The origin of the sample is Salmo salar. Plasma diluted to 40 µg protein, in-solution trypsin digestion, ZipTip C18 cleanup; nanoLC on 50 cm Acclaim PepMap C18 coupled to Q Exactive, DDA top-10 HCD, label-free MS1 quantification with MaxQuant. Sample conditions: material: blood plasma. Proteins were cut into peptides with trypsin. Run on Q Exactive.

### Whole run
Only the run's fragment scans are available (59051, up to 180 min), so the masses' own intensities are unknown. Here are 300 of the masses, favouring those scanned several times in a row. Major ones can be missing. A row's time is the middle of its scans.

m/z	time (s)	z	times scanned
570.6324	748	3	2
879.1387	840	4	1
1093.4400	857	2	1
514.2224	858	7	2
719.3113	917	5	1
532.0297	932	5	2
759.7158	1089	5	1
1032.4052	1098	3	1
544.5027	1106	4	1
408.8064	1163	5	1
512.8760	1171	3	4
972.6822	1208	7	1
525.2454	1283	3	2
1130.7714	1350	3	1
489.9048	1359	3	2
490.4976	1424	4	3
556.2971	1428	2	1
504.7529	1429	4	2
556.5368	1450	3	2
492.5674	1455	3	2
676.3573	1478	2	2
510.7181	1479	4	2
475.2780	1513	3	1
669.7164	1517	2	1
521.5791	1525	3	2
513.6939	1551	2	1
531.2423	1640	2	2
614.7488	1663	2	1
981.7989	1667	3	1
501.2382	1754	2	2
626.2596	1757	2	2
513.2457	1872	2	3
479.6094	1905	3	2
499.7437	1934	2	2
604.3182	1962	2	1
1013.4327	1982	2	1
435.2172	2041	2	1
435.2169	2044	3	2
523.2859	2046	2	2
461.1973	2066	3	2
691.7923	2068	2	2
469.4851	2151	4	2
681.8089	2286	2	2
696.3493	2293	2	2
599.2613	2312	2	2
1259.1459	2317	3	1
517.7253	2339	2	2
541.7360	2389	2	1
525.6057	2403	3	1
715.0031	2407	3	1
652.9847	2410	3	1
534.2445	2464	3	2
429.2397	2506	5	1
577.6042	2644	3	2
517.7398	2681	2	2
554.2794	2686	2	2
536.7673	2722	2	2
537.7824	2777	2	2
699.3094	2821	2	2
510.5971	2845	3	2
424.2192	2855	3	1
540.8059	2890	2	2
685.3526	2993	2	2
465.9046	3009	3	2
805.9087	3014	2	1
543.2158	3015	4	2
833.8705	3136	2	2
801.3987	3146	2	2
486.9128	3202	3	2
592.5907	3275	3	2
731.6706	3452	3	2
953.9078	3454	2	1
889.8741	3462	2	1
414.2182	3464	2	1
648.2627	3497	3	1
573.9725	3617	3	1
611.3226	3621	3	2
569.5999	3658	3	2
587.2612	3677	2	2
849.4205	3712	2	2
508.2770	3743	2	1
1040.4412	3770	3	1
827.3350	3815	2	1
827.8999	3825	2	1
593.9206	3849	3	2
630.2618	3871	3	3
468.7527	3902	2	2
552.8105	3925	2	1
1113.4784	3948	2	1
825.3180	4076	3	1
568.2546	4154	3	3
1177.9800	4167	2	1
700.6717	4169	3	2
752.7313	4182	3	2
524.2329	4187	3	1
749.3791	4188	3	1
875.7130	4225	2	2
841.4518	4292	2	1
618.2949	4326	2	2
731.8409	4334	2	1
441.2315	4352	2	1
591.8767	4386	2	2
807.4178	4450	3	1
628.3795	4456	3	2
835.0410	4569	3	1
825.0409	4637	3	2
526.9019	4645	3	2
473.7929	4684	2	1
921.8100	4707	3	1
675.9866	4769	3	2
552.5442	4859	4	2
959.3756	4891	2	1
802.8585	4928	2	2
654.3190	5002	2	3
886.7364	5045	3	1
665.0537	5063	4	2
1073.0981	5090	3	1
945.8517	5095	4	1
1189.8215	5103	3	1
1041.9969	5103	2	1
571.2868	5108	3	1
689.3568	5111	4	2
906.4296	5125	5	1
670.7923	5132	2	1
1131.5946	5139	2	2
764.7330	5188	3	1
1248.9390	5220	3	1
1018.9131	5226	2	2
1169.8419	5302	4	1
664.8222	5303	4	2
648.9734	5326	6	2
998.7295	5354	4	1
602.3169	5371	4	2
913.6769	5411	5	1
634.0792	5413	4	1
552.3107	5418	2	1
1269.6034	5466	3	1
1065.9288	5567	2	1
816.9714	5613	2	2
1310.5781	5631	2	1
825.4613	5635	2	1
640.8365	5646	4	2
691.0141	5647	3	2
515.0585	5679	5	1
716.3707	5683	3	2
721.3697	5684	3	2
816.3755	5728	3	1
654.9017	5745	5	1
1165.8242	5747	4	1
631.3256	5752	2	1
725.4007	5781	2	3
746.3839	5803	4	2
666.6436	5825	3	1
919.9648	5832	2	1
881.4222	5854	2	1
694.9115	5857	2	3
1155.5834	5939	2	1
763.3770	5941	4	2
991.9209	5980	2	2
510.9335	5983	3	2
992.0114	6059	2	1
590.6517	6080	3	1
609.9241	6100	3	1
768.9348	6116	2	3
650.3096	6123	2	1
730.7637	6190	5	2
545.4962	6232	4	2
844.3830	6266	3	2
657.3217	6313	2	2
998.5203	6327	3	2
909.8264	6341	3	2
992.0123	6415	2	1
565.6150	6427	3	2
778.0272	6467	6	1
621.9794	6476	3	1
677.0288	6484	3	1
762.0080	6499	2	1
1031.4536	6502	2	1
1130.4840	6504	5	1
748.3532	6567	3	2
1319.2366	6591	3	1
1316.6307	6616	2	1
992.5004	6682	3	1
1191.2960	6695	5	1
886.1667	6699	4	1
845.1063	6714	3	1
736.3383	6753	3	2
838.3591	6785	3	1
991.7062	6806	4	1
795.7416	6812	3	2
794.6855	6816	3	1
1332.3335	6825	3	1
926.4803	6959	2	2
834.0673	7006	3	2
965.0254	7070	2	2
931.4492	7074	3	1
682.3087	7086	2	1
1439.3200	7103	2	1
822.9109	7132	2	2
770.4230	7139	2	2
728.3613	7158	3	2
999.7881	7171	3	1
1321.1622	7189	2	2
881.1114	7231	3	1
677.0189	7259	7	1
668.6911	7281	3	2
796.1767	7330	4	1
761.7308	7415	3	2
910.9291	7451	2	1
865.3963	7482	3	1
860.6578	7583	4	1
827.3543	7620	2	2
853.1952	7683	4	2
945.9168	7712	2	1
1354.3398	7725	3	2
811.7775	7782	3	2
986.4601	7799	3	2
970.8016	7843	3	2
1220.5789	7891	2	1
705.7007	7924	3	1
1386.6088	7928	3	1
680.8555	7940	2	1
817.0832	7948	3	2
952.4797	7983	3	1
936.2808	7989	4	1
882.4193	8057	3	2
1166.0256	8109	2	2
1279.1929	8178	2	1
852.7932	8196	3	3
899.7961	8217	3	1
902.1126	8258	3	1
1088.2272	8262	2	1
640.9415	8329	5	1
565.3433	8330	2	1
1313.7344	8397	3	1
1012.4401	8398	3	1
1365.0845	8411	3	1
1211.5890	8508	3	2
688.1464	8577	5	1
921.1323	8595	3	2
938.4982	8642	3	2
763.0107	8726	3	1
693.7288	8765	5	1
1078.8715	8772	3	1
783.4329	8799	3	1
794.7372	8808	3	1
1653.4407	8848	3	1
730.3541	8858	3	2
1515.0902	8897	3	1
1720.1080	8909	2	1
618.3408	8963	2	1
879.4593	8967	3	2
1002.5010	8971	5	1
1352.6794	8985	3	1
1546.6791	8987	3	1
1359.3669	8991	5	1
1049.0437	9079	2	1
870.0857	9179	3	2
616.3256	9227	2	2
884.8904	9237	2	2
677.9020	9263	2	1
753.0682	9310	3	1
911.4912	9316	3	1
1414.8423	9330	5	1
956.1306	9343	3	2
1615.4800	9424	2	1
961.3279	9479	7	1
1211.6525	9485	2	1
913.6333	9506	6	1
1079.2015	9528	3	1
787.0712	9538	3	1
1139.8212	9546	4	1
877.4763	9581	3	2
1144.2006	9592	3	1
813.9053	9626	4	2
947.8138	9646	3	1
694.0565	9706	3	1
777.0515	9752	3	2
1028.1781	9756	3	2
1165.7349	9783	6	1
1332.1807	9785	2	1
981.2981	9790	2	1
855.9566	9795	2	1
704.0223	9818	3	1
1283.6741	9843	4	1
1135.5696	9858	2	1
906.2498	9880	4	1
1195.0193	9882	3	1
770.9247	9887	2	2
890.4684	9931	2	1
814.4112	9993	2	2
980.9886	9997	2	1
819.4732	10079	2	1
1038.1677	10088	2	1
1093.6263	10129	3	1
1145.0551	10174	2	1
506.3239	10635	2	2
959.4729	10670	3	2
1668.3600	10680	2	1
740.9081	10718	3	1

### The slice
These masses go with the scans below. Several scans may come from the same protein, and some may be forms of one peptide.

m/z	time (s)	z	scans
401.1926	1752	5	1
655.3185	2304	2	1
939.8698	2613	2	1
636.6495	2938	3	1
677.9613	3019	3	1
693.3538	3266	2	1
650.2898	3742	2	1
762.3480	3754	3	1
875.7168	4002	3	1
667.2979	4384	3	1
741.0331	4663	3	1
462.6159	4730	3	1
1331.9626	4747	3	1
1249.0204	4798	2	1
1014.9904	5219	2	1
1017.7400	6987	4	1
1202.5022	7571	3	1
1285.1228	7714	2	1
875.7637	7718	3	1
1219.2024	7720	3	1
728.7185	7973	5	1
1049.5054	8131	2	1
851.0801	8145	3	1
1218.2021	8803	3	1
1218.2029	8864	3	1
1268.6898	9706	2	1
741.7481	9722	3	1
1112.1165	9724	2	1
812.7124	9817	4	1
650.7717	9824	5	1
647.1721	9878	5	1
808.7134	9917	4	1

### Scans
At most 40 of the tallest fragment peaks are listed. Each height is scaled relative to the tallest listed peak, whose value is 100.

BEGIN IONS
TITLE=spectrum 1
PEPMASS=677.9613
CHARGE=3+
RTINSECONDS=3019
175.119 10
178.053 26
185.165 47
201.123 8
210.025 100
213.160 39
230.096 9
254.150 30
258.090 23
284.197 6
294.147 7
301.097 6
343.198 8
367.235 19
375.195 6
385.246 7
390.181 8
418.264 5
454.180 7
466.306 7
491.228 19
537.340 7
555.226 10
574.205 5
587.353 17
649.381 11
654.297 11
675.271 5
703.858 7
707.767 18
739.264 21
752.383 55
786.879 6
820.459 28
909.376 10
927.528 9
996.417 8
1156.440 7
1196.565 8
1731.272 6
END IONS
Fragment matches:
a2 185.17
b2 213.16
b3 284.20
y2 294.15
internal ATVA 343.20
b4-H2O 367.24
b4 385.25
y3-CH4SO 390.18
y3 454.18
b5-H2O 466.31
y4-CH4SO 491.23
b6-H2O 537.34
y4 555.23
y5 654.30
y12²⁺ 739.26
y8-CH4SO 909.38
y9-CH4SO 996.42
y10-CH4SO 1156.44
Match: IVATVAPC[+57.0215]C[+57.0215]SGDM[+15.9949]VTC[+57.0215]M[+15.9949]K (very likely, 90%)

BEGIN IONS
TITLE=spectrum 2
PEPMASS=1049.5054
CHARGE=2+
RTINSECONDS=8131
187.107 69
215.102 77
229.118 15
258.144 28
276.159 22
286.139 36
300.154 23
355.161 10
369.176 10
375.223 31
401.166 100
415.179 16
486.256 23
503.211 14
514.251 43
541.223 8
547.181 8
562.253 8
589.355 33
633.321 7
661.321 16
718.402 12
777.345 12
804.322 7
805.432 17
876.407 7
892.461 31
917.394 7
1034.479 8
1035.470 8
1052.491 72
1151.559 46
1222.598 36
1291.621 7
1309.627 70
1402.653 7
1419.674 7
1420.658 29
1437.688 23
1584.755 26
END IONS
Fragment matches:
a2 187.11
b2 215.10
internal DL 229.12
a3 258.14
y2 276.16
b3 286.14
internal ADL 300.15
y3 375.22
b4 401.17
a5 486.26
b5 514.25
y5 589.36
a6 633.32
b6 661.32
y6 718.40
y7 805.43
b8 876.41
y8 892.46
y9-H2O 1034.48
y9-NH3 1035.47
y9 1052.49
y10 1151.56
y11 1222.60
y12-H2O 1291.62
y12 1309.63
y13-H2O 1419.67
y13-NH3 1420.66
y13 1437.69
y14 1584.76
Match: DVADLFQSAVC[+57.0215]SSETLVEK (near certain, 99%)

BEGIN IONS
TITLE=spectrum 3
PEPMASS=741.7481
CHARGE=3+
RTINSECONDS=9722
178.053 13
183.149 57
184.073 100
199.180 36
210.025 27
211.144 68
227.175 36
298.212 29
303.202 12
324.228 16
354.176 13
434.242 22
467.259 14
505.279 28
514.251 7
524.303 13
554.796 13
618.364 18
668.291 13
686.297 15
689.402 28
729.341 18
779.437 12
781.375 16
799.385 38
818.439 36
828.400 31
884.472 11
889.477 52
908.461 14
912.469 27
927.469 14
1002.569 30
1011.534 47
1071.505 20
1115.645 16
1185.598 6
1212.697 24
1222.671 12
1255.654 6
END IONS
Fragment matches:
a2 183.15
internal LI-CO 199.18
b2 211.14
internal LI 227.18
internal LIA 298.21
y3 303.20
internal PLI 324.23
y4 434.24
y5 505.28
b5 514.25
internal PLIAE 524.30
y6 618.36
y7 689.40
b8-H2O 781.38
b8 799.39
y8 818.44
a9 884.47
y9 889.48
b9 912.47
y10 1002.57
b10 1011.53
y11 1115.65
y12 1212.70
Match: LPDSTLGDLVPLIAEALAMGVK (near certain, 99%)

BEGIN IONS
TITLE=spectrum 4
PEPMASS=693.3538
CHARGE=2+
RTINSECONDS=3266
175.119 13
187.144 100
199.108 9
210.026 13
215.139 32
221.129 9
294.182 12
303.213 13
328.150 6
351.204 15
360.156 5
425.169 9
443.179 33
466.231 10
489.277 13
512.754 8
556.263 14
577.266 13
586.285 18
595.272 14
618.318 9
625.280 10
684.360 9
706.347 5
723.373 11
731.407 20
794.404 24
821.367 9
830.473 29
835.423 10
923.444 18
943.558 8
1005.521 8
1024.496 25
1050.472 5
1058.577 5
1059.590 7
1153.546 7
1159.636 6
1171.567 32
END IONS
Fragment matches:
a2 187.14
b2 215.14
y2 294.18
y3 351.20
y4 466.23
y9²⁺ 512.75
y5-H2O 577.27
y10²⁺ 586.29
y5 595.27
y6-NH3 706.35
y6 723.37
y7 794.40
y8 923.44
y9 1024.50
y10-H2O 1153.55
y10 1171.57
Match: TIFTEAKEDGFK (near certain, 99%)

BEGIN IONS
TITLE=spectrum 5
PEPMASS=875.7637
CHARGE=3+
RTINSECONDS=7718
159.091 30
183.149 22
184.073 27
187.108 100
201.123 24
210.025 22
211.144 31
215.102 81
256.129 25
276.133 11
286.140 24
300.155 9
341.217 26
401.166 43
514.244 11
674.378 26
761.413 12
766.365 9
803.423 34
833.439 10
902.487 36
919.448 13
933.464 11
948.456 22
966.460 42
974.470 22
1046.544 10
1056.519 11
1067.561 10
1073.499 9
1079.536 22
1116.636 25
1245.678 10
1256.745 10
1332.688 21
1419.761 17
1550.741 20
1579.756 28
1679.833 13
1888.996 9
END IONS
Against scan 2, the neutral mass is about 527.27 Da heavier. Recurring here: that scan's b2, b3, b4 and b5. Moved by the same mass: scan 2's y2 to 803.42 (y6 here), y3 to 902.49 (y7 here), y5 to 1116.64 (y9 here), y6 to 1245.68 (y10 here), y7 to 1332.69 (y11 here).
Fragment matches:
a2 187.11
b2 215.10
internal FQ 276.13
b3 286.14
internal ADL 300.16
b4 401.17
b5 514.24
y5 674.38
y6 803.42
y7 902.49
y17-NH3²⁺ 974.47
y18²⁺ 1056.52
y9 1116.64
y10 1245.68
y11 1332.69
y13 1579.76
Match: DVADLFQSAVC[+57.0215]SSETLVEK[+57.0215]NDLK (toss-up, 55%); DVADLFQSAVC[+57.0215]SSETLVEKNDLK[+57.0215] (long shot, 15%)
The site of the modification is ambiguous.

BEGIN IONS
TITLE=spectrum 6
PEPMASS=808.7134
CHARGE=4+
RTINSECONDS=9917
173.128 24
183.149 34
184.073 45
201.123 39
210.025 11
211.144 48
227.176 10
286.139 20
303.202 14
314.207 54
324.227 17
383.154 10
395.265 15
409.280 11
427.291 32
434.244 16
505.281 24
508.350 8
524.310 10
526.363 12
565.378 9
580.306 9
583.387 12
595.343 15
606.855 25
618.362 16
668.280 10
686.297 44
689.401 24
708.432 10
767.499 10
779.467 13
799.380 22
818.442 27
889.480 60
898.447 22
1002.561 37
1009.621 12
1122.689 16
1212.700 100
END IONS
Against scan 3, the neutral mass is about 1008.60 Da heavier. Recurring here: scan 3's y4, y5, y6, y7, y8, y9, y10 and y12.
Fragment matches:
a2 173.13
internal LP-CO 183.15
b2 201.12
internal LP 211.14
internal LI 227.18
internal LGD 286.14
y3 303.20
b3 314.21
internal PLI 324.23
internal PLIA 395.27
b4-H2O 409.28
b4 427.29
y4 434.24
y5 505.28
b5-H2O 508.35
internal PLIAE 524.31
b5 526.36
b6 583.39
internal PLIAEA 595.34
y12²⁺ 606.86
y6 618.36
y7 689.40
b8 767.50
y8 818.44
y9 889.48
y10 1002.56
b11 1122.69
y12 1212.70
Match: SLILVGLAQNLPDSTLGDLVPLIAEALAMGVK (near certain, 99%)

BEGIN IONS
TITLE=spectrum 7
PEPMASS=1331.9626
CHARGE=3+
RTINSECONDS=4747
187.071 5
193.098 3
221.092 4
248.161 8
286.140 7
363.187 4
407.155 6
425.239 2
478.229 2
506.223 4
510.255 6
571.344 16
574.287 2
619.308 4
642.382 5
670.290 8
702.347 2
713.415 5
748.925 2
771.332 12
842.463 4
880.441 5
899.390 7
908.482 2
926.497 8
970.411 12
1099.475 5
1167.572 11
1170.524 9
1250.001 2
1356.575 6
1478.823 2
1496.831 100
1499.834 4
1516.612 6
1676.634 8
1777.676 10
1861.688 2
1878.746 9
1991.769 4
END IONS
Fragment matches:
y2 248.16
internal GEV 286.14
y3 363.19
internal GYGE 407.16
y4 510.26
y5 670.29
y6 771.33
y7 899.39
y8 970.41
y9 1099.48
y10 1170.52
y12 1356.58
y13 1516.61
y14 1676.63
y15 1777.68
y16-NH3 1861.69
y16 1878.75
Match: NPM[+15.9949]LPPHVVLAIAKGYGEVLTTC[+57.0215]C[+57.0215]GEAEAQTC[+57.0215]FDTK (likely, 75%)

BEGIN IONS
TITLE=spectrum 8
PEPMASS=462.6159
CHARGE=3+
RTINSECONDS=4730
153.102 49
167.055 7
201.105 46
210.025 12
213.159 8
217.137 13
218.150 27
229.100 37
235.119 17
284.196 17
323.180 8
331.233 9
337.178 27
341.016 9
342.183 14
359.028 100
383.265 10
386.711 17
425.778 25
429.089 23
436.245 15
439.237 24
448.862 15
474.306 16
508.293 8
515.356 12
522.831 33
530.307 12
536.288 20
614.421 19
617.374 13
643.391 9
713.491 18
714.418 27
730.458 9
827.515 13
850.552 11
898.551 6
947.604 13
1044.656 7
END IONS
Fragment matches:
a2 201.11
internal VL 213.16
y2 218.15
b2 229.10
internal PH 235.12
internal VLA 284.20
y3 331.23
b6²⁺ 337.18
b3 342.18
internal VVLA 383.27
b7²⁺ 386.71
y8²⁺ 425.78
b8²⁺ 436.25
b4 439.24
y9²⁺ 474.31
a5 508.29
y5 515.36
y10²⁺ 522.83
internal PPHVV 530.31
b5 536.29
y6 614.42
internal PHVVLA 617.37
internal PPHVVL 643.39
y7 713.49
y8 850.55
y9 947.60
y10 1044.66
Match: PMLPPHVVLAIAK (near certain, 99%)

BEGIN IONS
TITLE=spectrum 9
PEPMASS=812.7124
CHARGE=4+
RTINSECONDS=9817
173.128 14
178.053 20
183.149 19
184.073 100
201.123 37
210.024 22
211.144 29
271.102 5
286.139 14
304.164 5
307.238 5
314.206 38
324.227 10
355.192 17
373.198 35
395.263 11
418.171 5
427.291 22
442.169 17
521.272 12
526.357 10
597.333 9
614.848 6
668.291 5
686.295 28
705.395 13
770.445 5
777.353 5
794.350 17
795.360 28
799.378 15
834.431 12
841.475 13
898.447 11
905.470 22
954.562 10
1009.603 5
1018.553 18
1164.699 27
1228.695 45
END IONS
Relative to scan 6, this peptide measures about 16.00 Da heavier. Recurring here: scan 6's b2, b3, b4 and b5. Moved by the same mass: that scan's y5 to 521.27, y7 to 705.40, y8 to 834.43, y9 to 905.47, y10 to 1018.55.
Fragment matches:
a2 173.13
b2 201.12
internal LGD 286.14
b3 314.21
internal PLI 324.23
internal PLIA 395.26
b4 427.29
y5 521.27
b5 526.36
y12²⁺ 614.85
y7 705.40
y8 834.43
y9-CH4SO 841.48
y9 905.47
y10-CH4SO 954.56
b10 1009.60
y10 1018.55
y12-CH4SO 1164.70
y12 1228.70
Match: SLILVGLAQNLPDSTLGDLVPLIAEALAM[+15.9949]GVK (very likely, 90%)

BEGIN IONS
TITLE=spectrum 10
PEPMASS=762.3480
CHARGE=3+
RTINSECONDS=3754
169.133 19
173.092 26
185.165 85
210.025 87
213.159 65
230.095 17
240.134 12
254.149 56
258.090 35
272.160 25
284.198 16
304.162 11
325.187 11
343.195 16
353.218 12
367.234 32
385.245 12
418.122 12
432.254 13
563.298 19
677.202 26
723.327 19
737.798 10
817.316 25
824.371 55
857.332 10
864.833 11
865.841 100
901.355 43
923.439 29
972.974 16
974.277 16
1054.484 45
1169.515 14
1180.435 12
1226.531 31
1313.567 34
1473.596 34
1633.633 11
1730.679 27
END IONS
Relative to scan 1, the neutral mass is about 253.16 Da heavier. The peaks in common include scan 1's b2, b3 and b4. Shifted by that mass, divided by the ion's charge: scan 1's y12²⁺ to 865.84 (y14²⁺ here).
Fragment matches:
internal AT 173.09
a2 185.17
b2 213.16
internal PC[+57.0215]-CO 230.10
internal VAT-H2O 254.15
internal PC[+57.0215] 258.09
internal VAT 272.16
b3 284.20
y2 304.16
internal ATVA 343.20
b4-H2O 367.23
b4 385.25
internal PC[+57.0215]C[+57.0215] 418.12
y3 432.25
y4 563.30
internal PC[+57.0215]C[+57.0215]SGD 677.20
y5 723.33
y13²⁺ 817.32
y6 824.37
y14-NH3²⁺ 857.33
y14²⁺ 865.84
y15²⁺ 901.36
y7 923.44
y8 1054.48
y9 1169.52
y10 1226.53
y11 1313.57
y12 1473.60
y13 1633.63
y14 1730.68
Match: IVATVAPC[+57.0215]C[+57.0215]SGDMVTC[+57.0215]MKER (near certain, 99%)

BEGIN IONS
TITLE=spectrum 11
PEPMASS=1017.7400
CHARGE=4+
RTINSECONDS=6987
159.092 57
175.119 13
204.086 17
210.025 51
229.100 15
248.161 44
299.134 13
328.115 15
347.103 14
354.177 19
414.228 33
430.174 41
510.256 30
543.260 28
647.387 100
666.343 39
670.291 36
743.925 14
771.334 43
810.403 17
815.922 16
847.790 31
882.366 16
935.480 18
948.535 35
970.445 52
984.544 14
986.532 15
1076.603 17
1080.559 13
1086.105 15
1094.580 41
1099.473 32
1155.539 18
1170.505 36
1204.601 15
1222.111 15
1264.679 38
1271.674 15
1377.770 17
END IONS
Fragment matches:
y2 248.16
b3 299.13
internal C[+57.0215]GE 347.10
b4 430.17
y4 510.26
b5 543.26
y5 670.29
y6 771.33
y7-NH3 882.37
y9 1099.47
y10 1170.51
Match: SNPMLPPHVVLAIAKGYGEVLTTC[+57.0215]C[+57.0215]GEAEAQTC[+57.0215]FDTK as its M+3 isotope (very likely, 90%)

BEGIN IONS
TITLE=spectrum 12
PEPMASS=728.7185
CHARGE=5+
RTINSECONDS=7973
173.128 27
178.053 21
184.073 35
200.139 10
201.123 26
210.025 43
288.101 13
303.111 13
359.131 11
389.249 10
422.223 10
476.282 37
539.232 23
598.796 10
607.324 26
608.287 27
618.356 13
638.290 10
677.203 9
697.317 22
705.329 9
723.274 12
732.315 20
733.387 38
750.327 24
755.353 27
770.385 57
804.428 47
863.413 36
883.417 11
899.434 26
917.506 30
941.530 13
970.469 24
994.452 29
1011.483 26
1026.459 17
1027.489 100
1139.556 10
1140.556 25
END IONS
Fragment matches:
y4 539.23
y5 638.29
y12²⁺ 723.27
b19²⁺ 1011.48
Match: MPQASFQEMGGMVDKIVATVAPC[+57.0215]C[+57.0215]SGDMVTC[+57.0215]MK as its M+3 isotope (long shot, 35%); MPQASFQ[+0.9840]EMGGMVDKIVATVAPC[+57.0215]C[+57.0215]SGDMVTC[+57.0215]MK as its M+2 isotope (long shot, 15%); MPQ[+0.9840]ASFQEMGGMVDKIVATVAPC[+57.0215]C[+57.0215]SGDMVTC[+57.0215]MK as its M+2 isotope (long shot, 10%)
Deamidation and a 13C precursor both add about 1 Da.

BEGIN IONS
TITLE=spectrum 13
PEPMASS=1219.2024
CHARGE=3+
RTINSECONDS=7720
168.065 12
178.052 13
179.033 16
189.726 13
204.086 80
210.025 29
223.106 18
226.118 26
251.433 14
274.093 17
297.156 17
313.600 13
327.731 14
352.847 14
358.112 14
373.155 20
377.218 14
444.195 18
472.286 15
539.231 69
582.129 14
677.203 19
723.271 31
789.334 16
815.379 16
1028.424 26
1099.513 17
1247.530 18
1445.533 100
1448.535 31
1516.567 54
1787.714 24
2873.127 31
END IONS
Fragment matches:
internal PQ 226.12
internal PQA 297.16
b3 373.16
b4 444.20
y4 539.23
internal PC[+57.0215]C[+57.0215]SGD 677.20
y12²⁺ 723.27
b7-NH3 789.33
y9 1028.42
y12 1445.53
y13 1516.57
y16 1787.71
Match: M[+15.9949]PQASFQEMGGMVDKIVATVAPC[+57.0215]C[+57.0215]SGDMVTC[+57.0215]MK as its M+3 isotope (toss-up, 55%)

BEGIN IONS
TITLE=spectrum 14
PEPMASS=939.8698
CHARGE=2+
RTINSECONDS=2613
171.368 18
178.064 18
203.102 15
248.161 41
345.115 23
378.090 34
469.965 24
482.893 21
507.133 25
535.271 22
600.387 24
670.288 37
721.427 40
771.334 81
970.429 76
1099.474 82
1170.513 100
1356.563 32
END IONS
Fragment matches:
b2 203.10
y2 248.16
internal C[+57.0215]C[+57.0215]G 378.09
internal C[+57.0215]C[+57.0215]GE 507.13
y5 670.29
y6 771.33
y8 970.43
y9 1099.47
y10 1170.51
y12 1356.56
Match: TTC[+57.0215]C[+57.0215]GEAEAQTC[+57.0215]FDTK (near certain, 99%)

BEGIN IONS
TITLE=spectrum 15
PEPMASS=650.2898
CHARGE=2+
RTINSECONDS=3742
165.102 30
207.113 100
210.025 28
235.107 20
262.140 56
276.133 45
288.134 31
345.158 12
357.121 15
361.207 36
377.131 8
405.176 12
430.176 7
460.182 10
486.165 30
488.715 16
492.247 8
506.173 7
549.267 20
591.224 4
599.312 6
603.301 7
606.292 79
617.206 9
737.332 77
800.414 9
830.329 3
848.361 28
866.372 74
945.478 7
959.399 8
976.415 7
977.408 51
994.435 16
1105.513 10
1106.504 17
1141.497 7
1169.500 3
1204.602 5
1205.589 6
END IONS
Fragment matches:
internal SF-CO 207.11
internal SF 235.11
y2 262.14
internal FQ 276.13
b3-H2O 288.13
internal GGMV 345.16
y3 361.21
internal MGGM 377.13
internal FQE 405.18
y9-H2O²⁺ 488.72
y4 492.25
y5 549.27
y6 606.29
y7 737.33
y8-H2O 848.36
y8 866.37
y9-H2O 976.42
y9-NH3 977.41
y9 994.44
y10 1141.50
Match: ASFQEMGGMVDK (near certain, 99%)

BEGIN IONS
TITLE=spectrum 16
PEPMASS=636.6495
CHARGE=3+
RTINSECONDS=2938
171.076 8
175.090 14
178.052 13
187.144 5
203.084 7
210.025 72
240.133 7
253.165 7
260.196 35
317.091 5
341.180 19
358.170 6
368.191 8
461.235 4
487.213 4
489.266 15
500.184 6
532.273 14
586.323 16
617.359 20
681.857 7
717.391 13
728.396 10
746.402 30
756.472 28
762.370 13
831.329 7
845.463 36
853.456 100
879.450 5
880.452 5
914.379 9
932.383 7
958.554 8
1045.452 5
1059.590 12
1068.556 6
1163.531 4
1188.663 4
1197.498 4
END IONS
Fragment matches:
y2 260.20
internal KND 358.17
b4-H2O 368.19
internal EKND 487.21
y4 489.27
y5 617.36
y12²⁺ 681.86
y6-H2O 728.40
y6 746.40
b8-H2O 831.33
y7 845.46
b9-H2O 932.38
y8 958.55
b10-H2O 1045.45
Match: QSAVC[+57.0215]SSETLVEKNDLK (near certain, 99%)

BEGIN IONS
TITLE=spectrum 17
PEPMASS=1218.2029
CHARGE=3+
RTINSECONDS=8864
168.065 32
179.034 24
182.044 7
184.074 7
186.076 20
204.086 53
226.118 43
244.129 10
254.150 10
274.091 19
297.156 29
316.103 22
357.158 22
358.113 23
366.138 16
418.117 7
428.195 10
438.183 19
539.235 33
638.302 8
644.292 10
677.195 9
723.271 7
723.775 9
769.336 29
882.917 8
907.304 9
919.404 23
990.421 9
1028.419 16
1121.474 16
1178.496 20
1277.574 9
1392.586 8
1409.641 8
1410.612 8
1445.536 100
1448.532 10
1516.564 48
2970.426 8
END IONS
Fragment matches:
internal PQ 226.12
internal DK 244.13
internal PQA 297.16
b3 357.16
b4 428.20
y3 438.18
y4 539.24
y5 638.30
b6-H2O 644.29
y12²⁺ 723.27
y12²⁺ iso1 723.78
y6 769.34
b8 919.40
y9 1028.42
b13-H2O 1392.59
y12 1445.54
y13 1516.56
Match: MPQASFQEMGGM[+15.9949]VDKIVATVAPC[+57.0215]C[+57.0215]SGDMVTC[+57.0215]MK (toss-up, 55%); MPQASFQEM[+15.9949]GGMVDKIVATVAPC[+57.0215]C[+57.0215]SGDMVTC[+57.0215]MK (long shot, 35%)
The site of the modification is ambiguous.

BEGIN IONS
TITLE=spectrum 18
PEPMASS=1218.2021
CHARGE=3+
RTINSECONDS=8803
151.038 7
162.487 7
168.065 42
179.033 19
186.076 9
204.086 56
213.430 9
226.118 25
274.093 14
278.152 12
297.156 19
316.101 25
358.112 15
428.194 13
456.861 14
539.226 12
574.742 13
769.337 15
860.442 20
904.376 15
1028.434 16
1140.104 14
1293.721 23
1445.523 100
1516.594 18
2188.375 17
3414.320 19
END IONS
Fragment matches:
y2 278.15
internal PQA 297.16
b4 428.19
y4 539.23
y6 769.34
y9 1028.43
y12 1445.52
y13 1516.59
Match: MPQASFQEM[+15.9949]GGMVDKIVATVAPC[+57.0215]C[+57.0215]SGDMVTC[+57.0215]MK (long shot, 30%); MPQASFQEMGGM[+15.9949]VDKIVATVAPC[+57.0215]C[+57.0215]SGDMVTC[+57.0215]MK (long shot, 25%)
The site of the modification is ambiguous.

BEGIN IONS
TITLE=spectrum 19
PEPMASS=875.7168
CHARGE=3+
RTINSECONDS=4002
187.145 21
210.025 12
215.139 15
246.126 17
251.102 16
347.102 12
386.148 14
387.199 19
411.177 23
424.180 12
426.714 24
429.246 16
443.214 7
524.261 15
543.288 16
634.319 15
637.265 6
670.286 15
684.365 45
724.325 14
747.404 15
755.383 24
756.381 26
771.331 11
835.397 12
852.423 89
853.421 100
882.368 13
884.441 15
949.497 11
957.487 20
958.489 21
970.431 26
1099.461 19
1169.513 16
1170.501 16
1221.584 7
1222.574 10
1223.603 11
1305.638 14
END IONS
Compared with scan 14, the neutral mass is about 746.40 Da heavier. Recurring here: that scan's y5, y6, y8, y9 and y10. Moved by the same mass: that scan's b2 to 949.50 (b9 here).
Fragment matches:
b6 634.32
y5 670.29
b7 747.40
y6 771.33
y7-NH3 882.37
b9 949.50
y8 970.43
y9 1099.46
y10 1170.50
Match: KGYGEVLTTC[+57.0215]C[+57.0215]GEAEAQTC[+57.0215]FDTK (very likely, 90%)

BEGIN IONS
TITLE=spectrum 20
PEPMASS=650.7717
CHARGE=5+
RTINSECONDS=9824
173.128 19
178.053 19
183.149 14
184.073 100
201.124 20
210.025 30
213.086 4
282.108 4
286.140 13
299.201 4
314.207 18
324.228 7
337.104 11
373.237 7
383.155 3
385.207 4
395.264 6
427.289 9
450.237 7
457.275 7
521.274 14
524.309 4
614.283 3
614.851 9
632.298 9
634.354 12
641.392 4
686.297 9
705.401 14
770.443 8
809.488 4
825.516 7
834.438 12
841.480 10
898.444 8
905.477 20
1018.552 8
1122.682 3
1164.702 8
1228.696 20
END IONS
Fragment matches:
a2 173.13
b2 201.12
internal LGD 286.14
b3 314.21
internal PLI 324.23
internal GDLV 385.21
internal PLIA 395.26
b4 427.29
y4 450.24
y5-CH4SO 457.28
y5 521.27
internal PLIAE 524.31
y12²⁺ 614.85
y6 634.35
y7 705.40
y8-CH4SO 770.44
y8 834.44
y9-CH4SO 841.48
y9 905.48
y10 1018.55
b11 1122.68
y12-CH4SO 1164.70
y12 1228.70
Match: SLILVGLAQNLPDSTLGDLVPLIAEALAM[+15.9949]GVK as its M+2 isotope (very likely, 90%)

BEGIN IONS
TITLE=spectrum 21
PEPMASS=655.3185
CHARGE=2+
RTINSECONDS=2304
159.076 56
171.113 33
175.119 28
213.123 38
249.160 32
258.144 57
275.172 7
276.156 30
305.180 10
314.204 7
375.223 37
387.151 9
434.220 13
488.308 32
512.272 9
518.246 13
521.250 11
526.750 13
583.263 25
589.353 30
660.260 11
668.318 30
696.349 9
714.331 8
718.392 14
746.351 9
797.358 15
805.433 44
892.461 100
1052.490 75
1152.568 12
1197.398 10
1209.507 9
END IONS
Against scan 2, the neutral mass is about 788.37 Da lighter. Shared peaks include that scan's y2, y3, y5, y6, y7, y8 and y9.
Fragment matches:
b2 159.08
internal AV 171.11
b3 258.14
y2 276.16
y3 375.22
y4 488.31
y9²⁺ 526.75
y5 589.35
y6 718.39
y7 805.43
y8 892.46
y9 1052.49
Match: SAVC[+57.0215]SSETLVEK (near certain, 99%)

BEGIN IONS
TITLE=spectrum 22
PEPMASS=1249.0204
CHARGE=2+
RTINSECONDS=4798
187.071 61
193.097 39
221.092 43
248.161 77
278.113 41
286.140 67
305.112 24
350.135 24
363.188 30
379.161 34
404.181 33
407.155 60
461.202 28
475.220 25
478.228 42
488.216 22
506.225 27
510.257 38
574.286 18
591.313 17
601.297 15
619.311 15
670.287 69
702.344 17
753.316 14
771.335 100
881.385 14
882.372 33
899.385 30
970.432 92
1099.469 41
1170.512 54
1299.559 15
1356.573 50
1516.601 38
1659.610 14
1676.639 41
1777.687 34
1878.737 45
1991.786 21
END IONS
Relative to scan 19, the neutral mass is about 128.10 Da lighter. Shared peaks include scan 19's y5, y6, y8, y9 and y10. Shifted by that mass: that scan's b6 to 506.23 (b5 here), b7 to 619.31 (b6 here).
Fragment matches:
internal GE 187.07
a2 193.10
b2 221.09
y2 248.16
b3 278.11
internal GEV 286.14
internal YGE 350.14
y3 363.19
a4 379.16
b4 407.16
a5 478.23
b5-H2O 488.22
b5 506.23
y4 510.26
a6 591.31
b6-H2O 601.30
b6 619.31
y5 670.29
b7-H2O 702.34
y6-H2O 753.32
y6 771.34
y7-H2O 881.39
y7-NH3 882.37
y7 899.39
y8 970.43
y9 1099.47
y10 1170.51
y11 1299.56
y12 1356.57
y13 1516.60
y14-NH3 1659.61
y14 1676.64
y15 1777.69
y16 1878.74
Match: GYGEVLTTC[+57.0215]C[+57.0215]GEAEAQTC[+57.0215]FDTK (near certain, 99%)

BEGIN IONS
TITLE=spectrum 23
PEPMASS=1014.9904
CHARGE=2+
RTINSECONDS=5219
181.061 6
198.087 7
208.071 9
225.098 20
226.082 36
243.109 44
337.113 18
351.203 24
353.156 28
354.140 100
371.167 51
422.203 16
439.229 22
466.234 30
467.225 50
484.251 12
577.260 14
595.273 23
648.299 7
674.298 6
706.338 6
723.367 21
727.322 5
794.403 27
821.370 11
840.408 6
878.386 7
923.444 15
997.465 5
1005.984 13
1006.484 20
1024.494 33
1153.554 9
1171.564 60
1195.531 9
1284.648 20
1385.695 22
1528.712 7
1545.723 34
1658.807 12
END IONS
Against scan 4, this peptide measures about 643.27 Da heavier. Shared peaks include that scan's y3, y4, y5, y6, y7, y8, y9 and y10.
Fragment matches:
b2-H2O 225.10
b2-NH3 226.08
b2 243.11
y3 351.20
b3-H2O 353.16
b3-NH3 354.14
b3 371.17
y4 466.23
b4-NH3 467.23
b4 484.25
y5-H2O 577.26
y5 595.27
y6-NH3 706.34
y6 723.37
b6-H2O 727.32
y7 794.40
b7-H2O 840.41
y8 923.44
p-H2O²⁺ 1005.98
p-NH3²⁺ 1006.48
y9 1024.49
y10-H2O 1153.55
y10 1171.56
y11 1284.65
y12 1385.70
y13 1545.72
y14 1658.81
Match: QNQIC[+57.0215]TIFTEAKEDGFK (near certain, 99%)

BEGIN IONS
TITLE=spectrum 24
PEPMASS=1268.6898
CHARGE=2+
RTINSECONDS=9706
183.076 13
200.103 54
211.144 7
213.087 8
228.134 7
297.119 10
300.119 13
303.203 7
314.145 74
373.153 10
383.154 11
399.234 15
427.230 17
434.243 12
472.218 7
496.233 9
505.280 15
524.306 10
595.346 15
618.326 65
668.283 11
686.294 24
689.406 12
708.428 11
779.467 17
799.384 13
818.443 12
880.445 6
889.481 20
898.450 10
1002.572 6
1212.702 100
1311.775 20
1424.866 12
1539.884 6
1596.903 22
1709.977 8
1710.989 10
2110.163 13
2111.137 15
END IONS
Compared with scan 3, this peptide measures about 313.14 Da heavier. Shared peaks include scan 3's y3, y4, y5, y7, y8, y9, y10 and y12.
Fragment matches:
b2-NH3 183.08
b2 200.10
internal LP 211.14
internal PD 213.09
internal NL 228.13
b3-NH3 297.12
internal PDS 300.12
y3 303.20
b3 314.15
a4 399.23
b4 427.23
y4 434.24
y5 505.28
internal PLIAE 524.31
internal PLIAEA 595.35
y7 689.41
y8 818.44
y9 889.48
y10 1002.57
y12 1212.70
y13 1311.78
y14 1424.87
y15 1539.88
y16 1596.90
y17 1709.98
y17 iso1 1710.99
y21 2110.16
Match: AQNLPDSTLGDLVPLIAEALAMGVK (near certain, 99%)

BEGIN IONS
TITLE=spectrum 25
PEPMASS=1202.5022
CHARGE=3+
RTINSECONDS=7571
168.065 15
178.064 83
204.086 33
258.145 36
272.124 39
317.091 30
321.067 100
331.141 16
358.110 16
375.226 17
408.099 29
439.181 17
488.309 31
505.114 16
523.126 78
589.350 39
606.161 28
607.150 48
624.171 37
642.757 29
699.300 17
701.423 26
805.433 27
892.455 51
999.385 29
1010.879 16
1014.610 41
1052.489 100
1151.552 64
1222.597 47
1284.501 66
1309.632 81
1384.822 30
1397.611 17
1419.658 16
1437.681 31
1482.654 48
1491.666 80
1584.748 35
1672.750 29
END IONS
Compared with scan 2, this peptide measures about 1507.49 Da heavier. The peaks in common include scan 2's y7, y8, y9, y10, y11, y12, y13 and y14.
Fragment matches:
y2-H2O 258.15
b2 321.07
internal AVC[+57.0215] 331.14
y3 375.23
b3 408.10
internal PPED 439.18
y4 488.31
b4-H2O 505.11
b4 523.13
y5 589.35
b5-H2O 606.16
b5 624.17
y7 805.43
y8 892.46
y9 1052.49
y10 1151.55
y11 1222.60
y12 1309.63
y13-H2O 1419.66
y13 1437.68
y26-H2O²⁺ 1482.65
y26²⁺ 1491.67
y14 1584.75
Match: C[+57.0215]C[+57.0215]SDTPPEDC[+57.0215]ER[+0.9840]DVADLFQSAVC[+57.0215]SSETLVEK (likely, 75%); C[+57.0215]C[+57.0215]SDTPPEDC[+57.0215]ERDVADLFQSAVC[+57.0215]SSETLVEK as its M+1 isotope (long shot, 5%)
Deamidation and a 13C precursor both add about 1 Da.

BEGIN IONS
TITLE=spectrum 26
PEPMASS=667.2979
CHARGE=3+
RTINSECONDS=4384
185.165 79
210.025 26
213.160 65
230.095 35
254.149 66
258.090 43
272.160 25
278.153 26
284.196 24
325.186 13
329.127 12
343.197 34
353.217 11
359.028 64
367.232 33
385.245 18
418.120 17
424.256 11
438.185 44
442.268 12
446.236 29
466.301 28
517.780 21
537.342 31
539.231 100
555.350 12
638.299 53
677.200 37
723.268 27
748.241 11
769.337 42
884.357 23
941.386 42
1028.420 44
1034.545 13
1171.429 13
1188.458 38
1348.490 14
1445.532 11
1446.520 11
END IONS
Compared with scan 1, this peptide measures about 31.99 Da lighter. The peaks in common include scan 1's b2, b3 and b4. Shifted by that mass, divided by the ion's charge: that scan's y12²⁺ to 723.27.
Fragment matches:
a2 185.17
b2 213.16
internal PC[+57.0215]-CO 230.10
internal VAT-H2O 254.15
internal PC[+57.0215] 258.09
internal VAT 272.16
y2 278.15
b3 284.20
internal APC[+57.0215] 329.13
internal ATVA 343.20
b4-H2O 367.23
b4 385.25
internal PC[+57.0215]C[+57.0215] 418.12
y3 438.19
b5-H2O 466.30
b6-H2O 537.34
y4 539.23
b6 555.35
y5 638.30
internal PC[+57.0215]C[+57.0215]SGD 677.20
y12²⁺ 723.27
y6 769.34
y7 884.36
y8 941.39
y9 1028.42
y10-NH3 1171.43
y10 1188.46
y11 1348.49
y12 1445.53
Match: IVATVAPC[+57.0215]C[+57.0215]SGDMVTC[+57.0215]MK (near certain, 99%)

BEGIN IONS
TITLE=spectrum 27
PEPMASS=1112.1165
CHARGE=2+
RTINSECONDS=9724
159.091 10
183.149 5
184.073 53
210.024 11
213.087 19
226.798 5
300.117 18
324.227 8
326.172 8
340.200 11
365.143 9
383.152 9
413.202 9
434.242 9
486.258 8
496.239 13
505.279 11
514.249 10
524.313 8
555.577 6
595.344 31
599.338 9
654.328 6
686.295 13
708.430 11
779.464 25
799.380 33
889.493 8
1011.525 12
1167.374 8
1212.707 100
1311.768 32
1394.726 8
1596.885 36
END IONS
The same neutral mass as scan 3, at another charge and at about the same time. The peaks in common include that scan's b5, b8, b10, y4, y5 and y12.
Fragment matches:
a2 183.15
internal PD 213.09
internal PDS 300.12
internal PLI 324.23
b3 326.17
b4 413.20
y4 434.24
a5 486.26
b5-H2O 496.24
y5 505.28
b5 514.25
internal PLIAEA 595.34
b8 799.38
b10 1011.53
y12 1212.71
y13 1311.77
y16 1596.89
Match: LPDSTLGDLVPLIAEALAMGVK (very likely, 90%)

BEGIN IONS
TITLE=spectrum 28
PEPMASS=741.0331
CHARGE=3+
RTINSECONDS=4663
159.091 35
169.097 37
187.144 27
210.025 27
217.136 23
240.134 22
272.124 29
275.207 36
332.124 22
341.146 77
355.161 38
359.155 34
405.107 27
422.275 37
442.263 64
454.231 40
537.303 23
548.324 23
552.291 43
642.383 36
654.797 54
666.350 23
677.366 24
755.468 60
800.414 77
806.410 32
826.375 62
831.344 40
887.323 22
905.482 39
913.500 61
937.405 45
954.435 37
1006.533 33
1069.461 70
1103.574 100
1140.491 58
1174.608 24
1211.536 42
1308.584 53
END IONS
Fragment matches:
internal PA 169.10
internal PAA 240.13
b2 272.12
y2 275.21
b3-H2O 341.15
internal PAAD 355.16
b3 359.16
internal C[+57.0215]ED 405.11
y3 422.28
internal LKAE 442.26
b4-H2O 454.23
y4 537.30
y11²⁺ 654.80
y5 666.35
b7 800.41
y6 826.38
b8 913.50
y7-NH3 937.41
y7 954.44
y8 1069.46
y9 1140.49
y10 1211.54
y11 1308.58
Match: [+43.0058]-DLSLKAELPAADQC[+57.0215]EDFKK (very likely, 90%)

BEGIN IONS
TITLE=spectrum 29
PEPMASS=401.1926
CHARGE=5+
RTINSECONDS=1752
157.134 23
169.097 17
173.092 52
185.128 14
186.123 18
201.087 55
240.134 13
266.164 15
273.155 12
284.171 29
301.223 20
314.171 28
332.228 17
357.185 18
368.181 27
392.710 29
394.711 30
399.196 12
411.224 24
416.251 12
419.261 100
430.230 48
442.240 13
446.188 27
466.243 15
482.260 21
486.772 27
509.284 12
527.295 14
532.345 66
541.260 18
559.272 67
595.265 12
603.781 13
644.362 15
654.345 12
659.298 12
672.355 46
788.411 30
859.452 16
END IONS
Fragment matches:
a2 173.09
b2 201.09
internal PAA 240.13
y2 284.17
b3 314.17
y3 399.20
b4 411.22
b5 482.26
y4-H2O 509.28
y4 527.30
y9-NH3²⁺ 595.27
y9²⁺ 603.78
y10-NH3²⁺ 659.30
Match: AELPAADQC[+57.0215]EDFKKDHK (near certain, 99%)
Another precursor seems to contribute: DSKDLLLSGKK [z=3] - y3 332.23, y4 419.26, b4 446.19, y5 532.35, b5 559.27, b6 672.36

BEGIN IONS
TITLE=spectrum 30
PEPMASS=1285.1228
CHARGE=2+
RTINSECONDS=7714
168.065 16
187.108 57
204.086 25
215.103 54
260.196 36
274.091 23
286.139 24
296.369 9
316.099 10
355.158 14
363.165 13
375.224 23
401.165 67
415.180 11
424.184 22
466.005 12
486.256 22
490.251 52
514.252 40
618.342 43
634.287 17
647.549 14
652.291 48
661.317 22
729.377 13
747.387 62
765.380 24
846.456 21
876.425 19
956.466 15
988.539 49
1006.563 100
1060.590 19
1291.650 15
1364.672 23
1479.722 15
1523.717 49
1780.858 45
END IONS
Against scan 2, this peptide measures about 471.23 Da heavier. Shared peaks include that scan's b2, b3, b4, b5 and b6. Moved by the same mass: that scan's y2 to 747.39 (y6 here), y3 to 846.46 (y7 here), y5 to 1060.59 (y9 here), y9 to 1523.72 (y13 here), y12 to 1780.86 (y16 here).
Fragment matches:
a2 187.11
b2 215.10
y2 260.20
b3 286.14
internal FQS 363.17
y3 375.22
b4 401.17
a5 486.26
y4 490.25
b5 514.25
y5 618.34
b6 661.32
y6-H2O 729.38
y6 747.39
y7 846.46
y9 1060.59
y13 1523.72
y16 1780.86
Match: DVADLFQSAVC[+57.0215]SSETLVEKN[+0.9840]DLK (near certain, 99%)

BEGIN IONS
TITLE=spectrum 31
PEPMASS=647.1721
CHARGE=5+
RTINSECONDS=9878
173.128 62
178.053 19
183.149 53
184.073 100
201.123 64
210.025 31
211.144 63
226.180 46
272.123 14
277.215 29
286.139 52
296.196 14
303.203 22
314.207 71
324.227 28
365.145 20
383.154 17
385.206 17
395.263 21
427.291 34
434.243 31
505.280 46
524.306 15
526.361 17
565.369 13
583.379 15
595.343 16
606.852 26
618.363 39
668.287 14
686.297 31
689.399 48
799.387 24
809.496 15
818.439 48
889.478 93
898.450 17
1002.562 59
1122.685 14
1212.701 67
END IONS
The same neutral mass as scan 6, in a different charge state. Shared peaks include that scan's y5, y6, y7, y8, y9, y10, y12 and y12²⁺.
Fragment matches:
a2 173.13
internal LP-CO 183.15
b2 201.12
internal LP 211.14
internal AEA 272.12
internal LGD 286.14
b3-H2O 296.20
y3 303.20
b3 314.21
internal PLI 324.23
internal GDLV 385.21
internal PLIA 395.26
b4 427.29
y4 434.24
y5 505.28
internal PLIAE 524.31
b5 526.36
b6-H2O 565.37
b6 583.38
internal PLIAEA 595.34
y12²⁺ 606.85
y6 618.36
y7 689.40
y8 818.44
y9 889.48
y10 1002.56
b11 1122.69
y12 1212.70
Match: SLILVGLAQNLPDSTLGDLVPLIAEALAMGVK (very likely, 90%)

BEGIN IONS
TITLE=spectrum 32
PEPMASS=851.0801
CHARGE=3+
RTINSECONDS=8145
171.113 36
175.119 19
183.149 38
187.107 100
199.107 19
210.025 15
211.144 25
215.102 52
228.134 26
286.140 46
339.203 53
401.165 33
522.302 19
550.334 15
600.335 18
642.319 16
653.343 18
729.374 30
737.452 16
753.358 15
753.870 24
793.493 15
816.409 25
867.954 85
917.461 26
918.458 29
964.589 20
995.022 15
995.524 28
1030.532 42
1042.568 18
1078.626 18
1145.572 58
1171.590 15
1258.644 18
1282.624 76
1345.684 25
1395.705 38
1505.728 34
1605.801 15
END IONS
Fragment matches:
a2 187.11
b2 215.10
b3 286.14
b4 401.17
y5 600.34
y6 729.37
y13²⁺ 753.36
y9 1042.57
y11 1258.64
y12 1345.68
y13 1505.73
Match: DVADLFQSAVC[+57.0215]SSETLVEKN[-17.0265]DLK (long shot, 35%)

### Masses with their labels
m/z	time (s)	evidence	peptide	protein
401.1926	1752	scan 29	AELPAADQC[+57.0215]EDFKKDHK	alb1 (or a close relative)
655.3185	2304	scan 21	SAVC[+57.0215]SSETLVEK	alb1 (or a close relative)
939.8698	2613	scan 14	TTC[+57.0215]C[+57.0215]GEAEAQTC[+57.0215]FDTK	alb1 (or a close relative)
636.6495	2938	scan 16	QSAVC[+57.0215]SSETLVEKNDLK	alb1 (or a close relative)
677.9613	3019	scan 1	IVATVAPC[+57.0215]C[+57.0215]SGDM[+15.9949]VTC[+57.0215]M[+15.9949]K	alb1 (or a close relative)
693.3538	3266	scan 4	TIFTEAKEDGFK	alb1 (or a close relative)
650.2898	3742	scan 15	ASFQEMGGMVDK	alb1
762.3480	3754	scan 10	IVATVAPC[+57.0215]C[+57.0215]SGDMVTC[+57.0215]MKER	alb1 (or a close relative)
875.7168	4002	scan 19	KGYGEVLTTC[+57.0215]C[+57.0215]GEAEAQTC[+57.0215]FDTK	alb1 (or a close relative)
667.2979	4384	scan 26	IVATVAPC[+57.0215]C[+57.0215]SGDMVTC[+57.0215]MK	alb1 (or a close relative)
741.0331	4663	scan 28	[+43.0058]-DLSLKAELPAADQC[+57.0215]EDFKK	alb1 (or a close relative)
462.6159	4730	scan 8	PMLPPHVVLAIAK	alb1 (or a close relative)
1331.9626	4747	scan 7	NPM[+15.9949]LPPHVVLAIAKGYGEVLTTC[+57.0215]C[+57.0215]GEAEAQTC[+57.0215]FDTK (uncertain)	alb1 (or a close relative), if the peptide is right
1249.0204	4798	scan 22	GYGEVLTTC[+57.0215]C[+57.0215]GEAEAQTC[+57.0215]FDTK	alb1 (or a close relative)
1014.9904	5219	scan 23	QNQIC[+57.0215]TIFTEAKEDGFK	alb1 (or a close relative)
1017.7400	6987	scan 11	SNPMLPPHVVLAIAKGYGEVLTTC[+57.0215]C[+57.0215]GEAEAQTC[+57.0215]FDTK as its M+3 isotope	alb1 (or a close relative)
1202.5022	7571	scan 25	C[+57.0215]C[+57.0215]SDTPPEDC[+57.0215]ER[+0.9840]DVADLFQSAVC[+57.0215]SSETLVEK (uncertain)	alb1 (or a close relative)
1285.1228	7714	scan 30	DVADLFQSAVC[+57.0215]SSETLVEKN[+0.9840]DLK	alb1 (or a close relative)
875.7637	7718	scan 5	DVADLFQSAVC[+57.0215]SSETLVEK[+57.0215]NDLK (uncertain)	alb1 (or a close relative), if the peptide is right
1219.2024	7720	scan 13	M[+15.9949]PQASFQEMGGMVDKIVATVAPC[+57.0215]C[+57.0215]SGDMVTC[+57.0215]MK as its M+3 isotope (uncertain)	alb1, if the peptide is right
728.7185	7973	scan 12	MPQASFQEMGGMVDKIVATVAPC[+57.0215]C[+57.0215]SGDMVTC[+57.0215]MK as its M+3 isotope (only a guess)	alb1, if the peptide is right
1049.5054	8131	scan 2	DVADLFQSAVC[+57.0215]SSETLVEK	alb1 (or a close relative)
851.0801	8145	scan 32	DVADLFQSAVC[+57.0215]SSETLVEKN[-17.0265]DLK (only a guess)	alb1 (or a close relative), if the peptide is right
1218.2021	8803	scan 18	MPQASFQEM[+15.9949]GGMVDKIVATVAPC[+57.0215]C[+57.0215]SGDMVTC[+57.0215]MK (only a guess)	alb1, if the peptide is right
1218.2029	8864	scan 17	MPQASFQEMGGM[+15.9949]VDKIVATVAPC[+57.0215]C[+57.0215]SGDMVTC[+57.0215]MK (site uncertain)	alb1
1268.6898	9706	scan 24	AQNLPDSTLGDLVPLIAEALAMGVK	alb1 (or a close relative)
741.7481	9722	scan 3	LPDSTLGDLVPLIAEALAMGVK	alb1 (or a close relative)
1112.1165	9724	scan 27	LPDSTLGDLVPLIAEALAMGVK	alb1 (or a close relative)
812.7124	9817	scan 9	SLILVGLAQNLPDSTLGDLVPLIAEALAM[+15.9949]GVK	alb1 (or a close relative)
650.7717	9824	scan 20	SLILVGLAQNLPDSTLGDLVPLIAEALAM[+15.9949]GVK as its M+2 isotope	alb1 (or a close relative)
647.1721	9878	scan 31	SLILVGLAQNLPDSTLGDLVPLIAEALAMGVK	alb1 (or a close relative)
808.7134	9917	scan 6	SLILVGLAQNLPDSTLGDLVPLIAEALAMGVK	alb1 (or a close relative)

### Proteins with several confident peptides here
- Scans 1, 2, 3, 4, 6, 8, 9, 10, 11, 14, 15, 16, 17, 19, 20, 21, 22, 23, 24, 25, 26, 27, 28, 29, 30 and 31: 21 peptides of Albumin 1 (alb1, P21848). These scans cover residues 22-105, 129-150, 163-199 and 241-275 of its 608 residues. 19 of the peptides could also come from a close relative. Scans 5, 7, 12, 13, 18 and 32 may belong here too.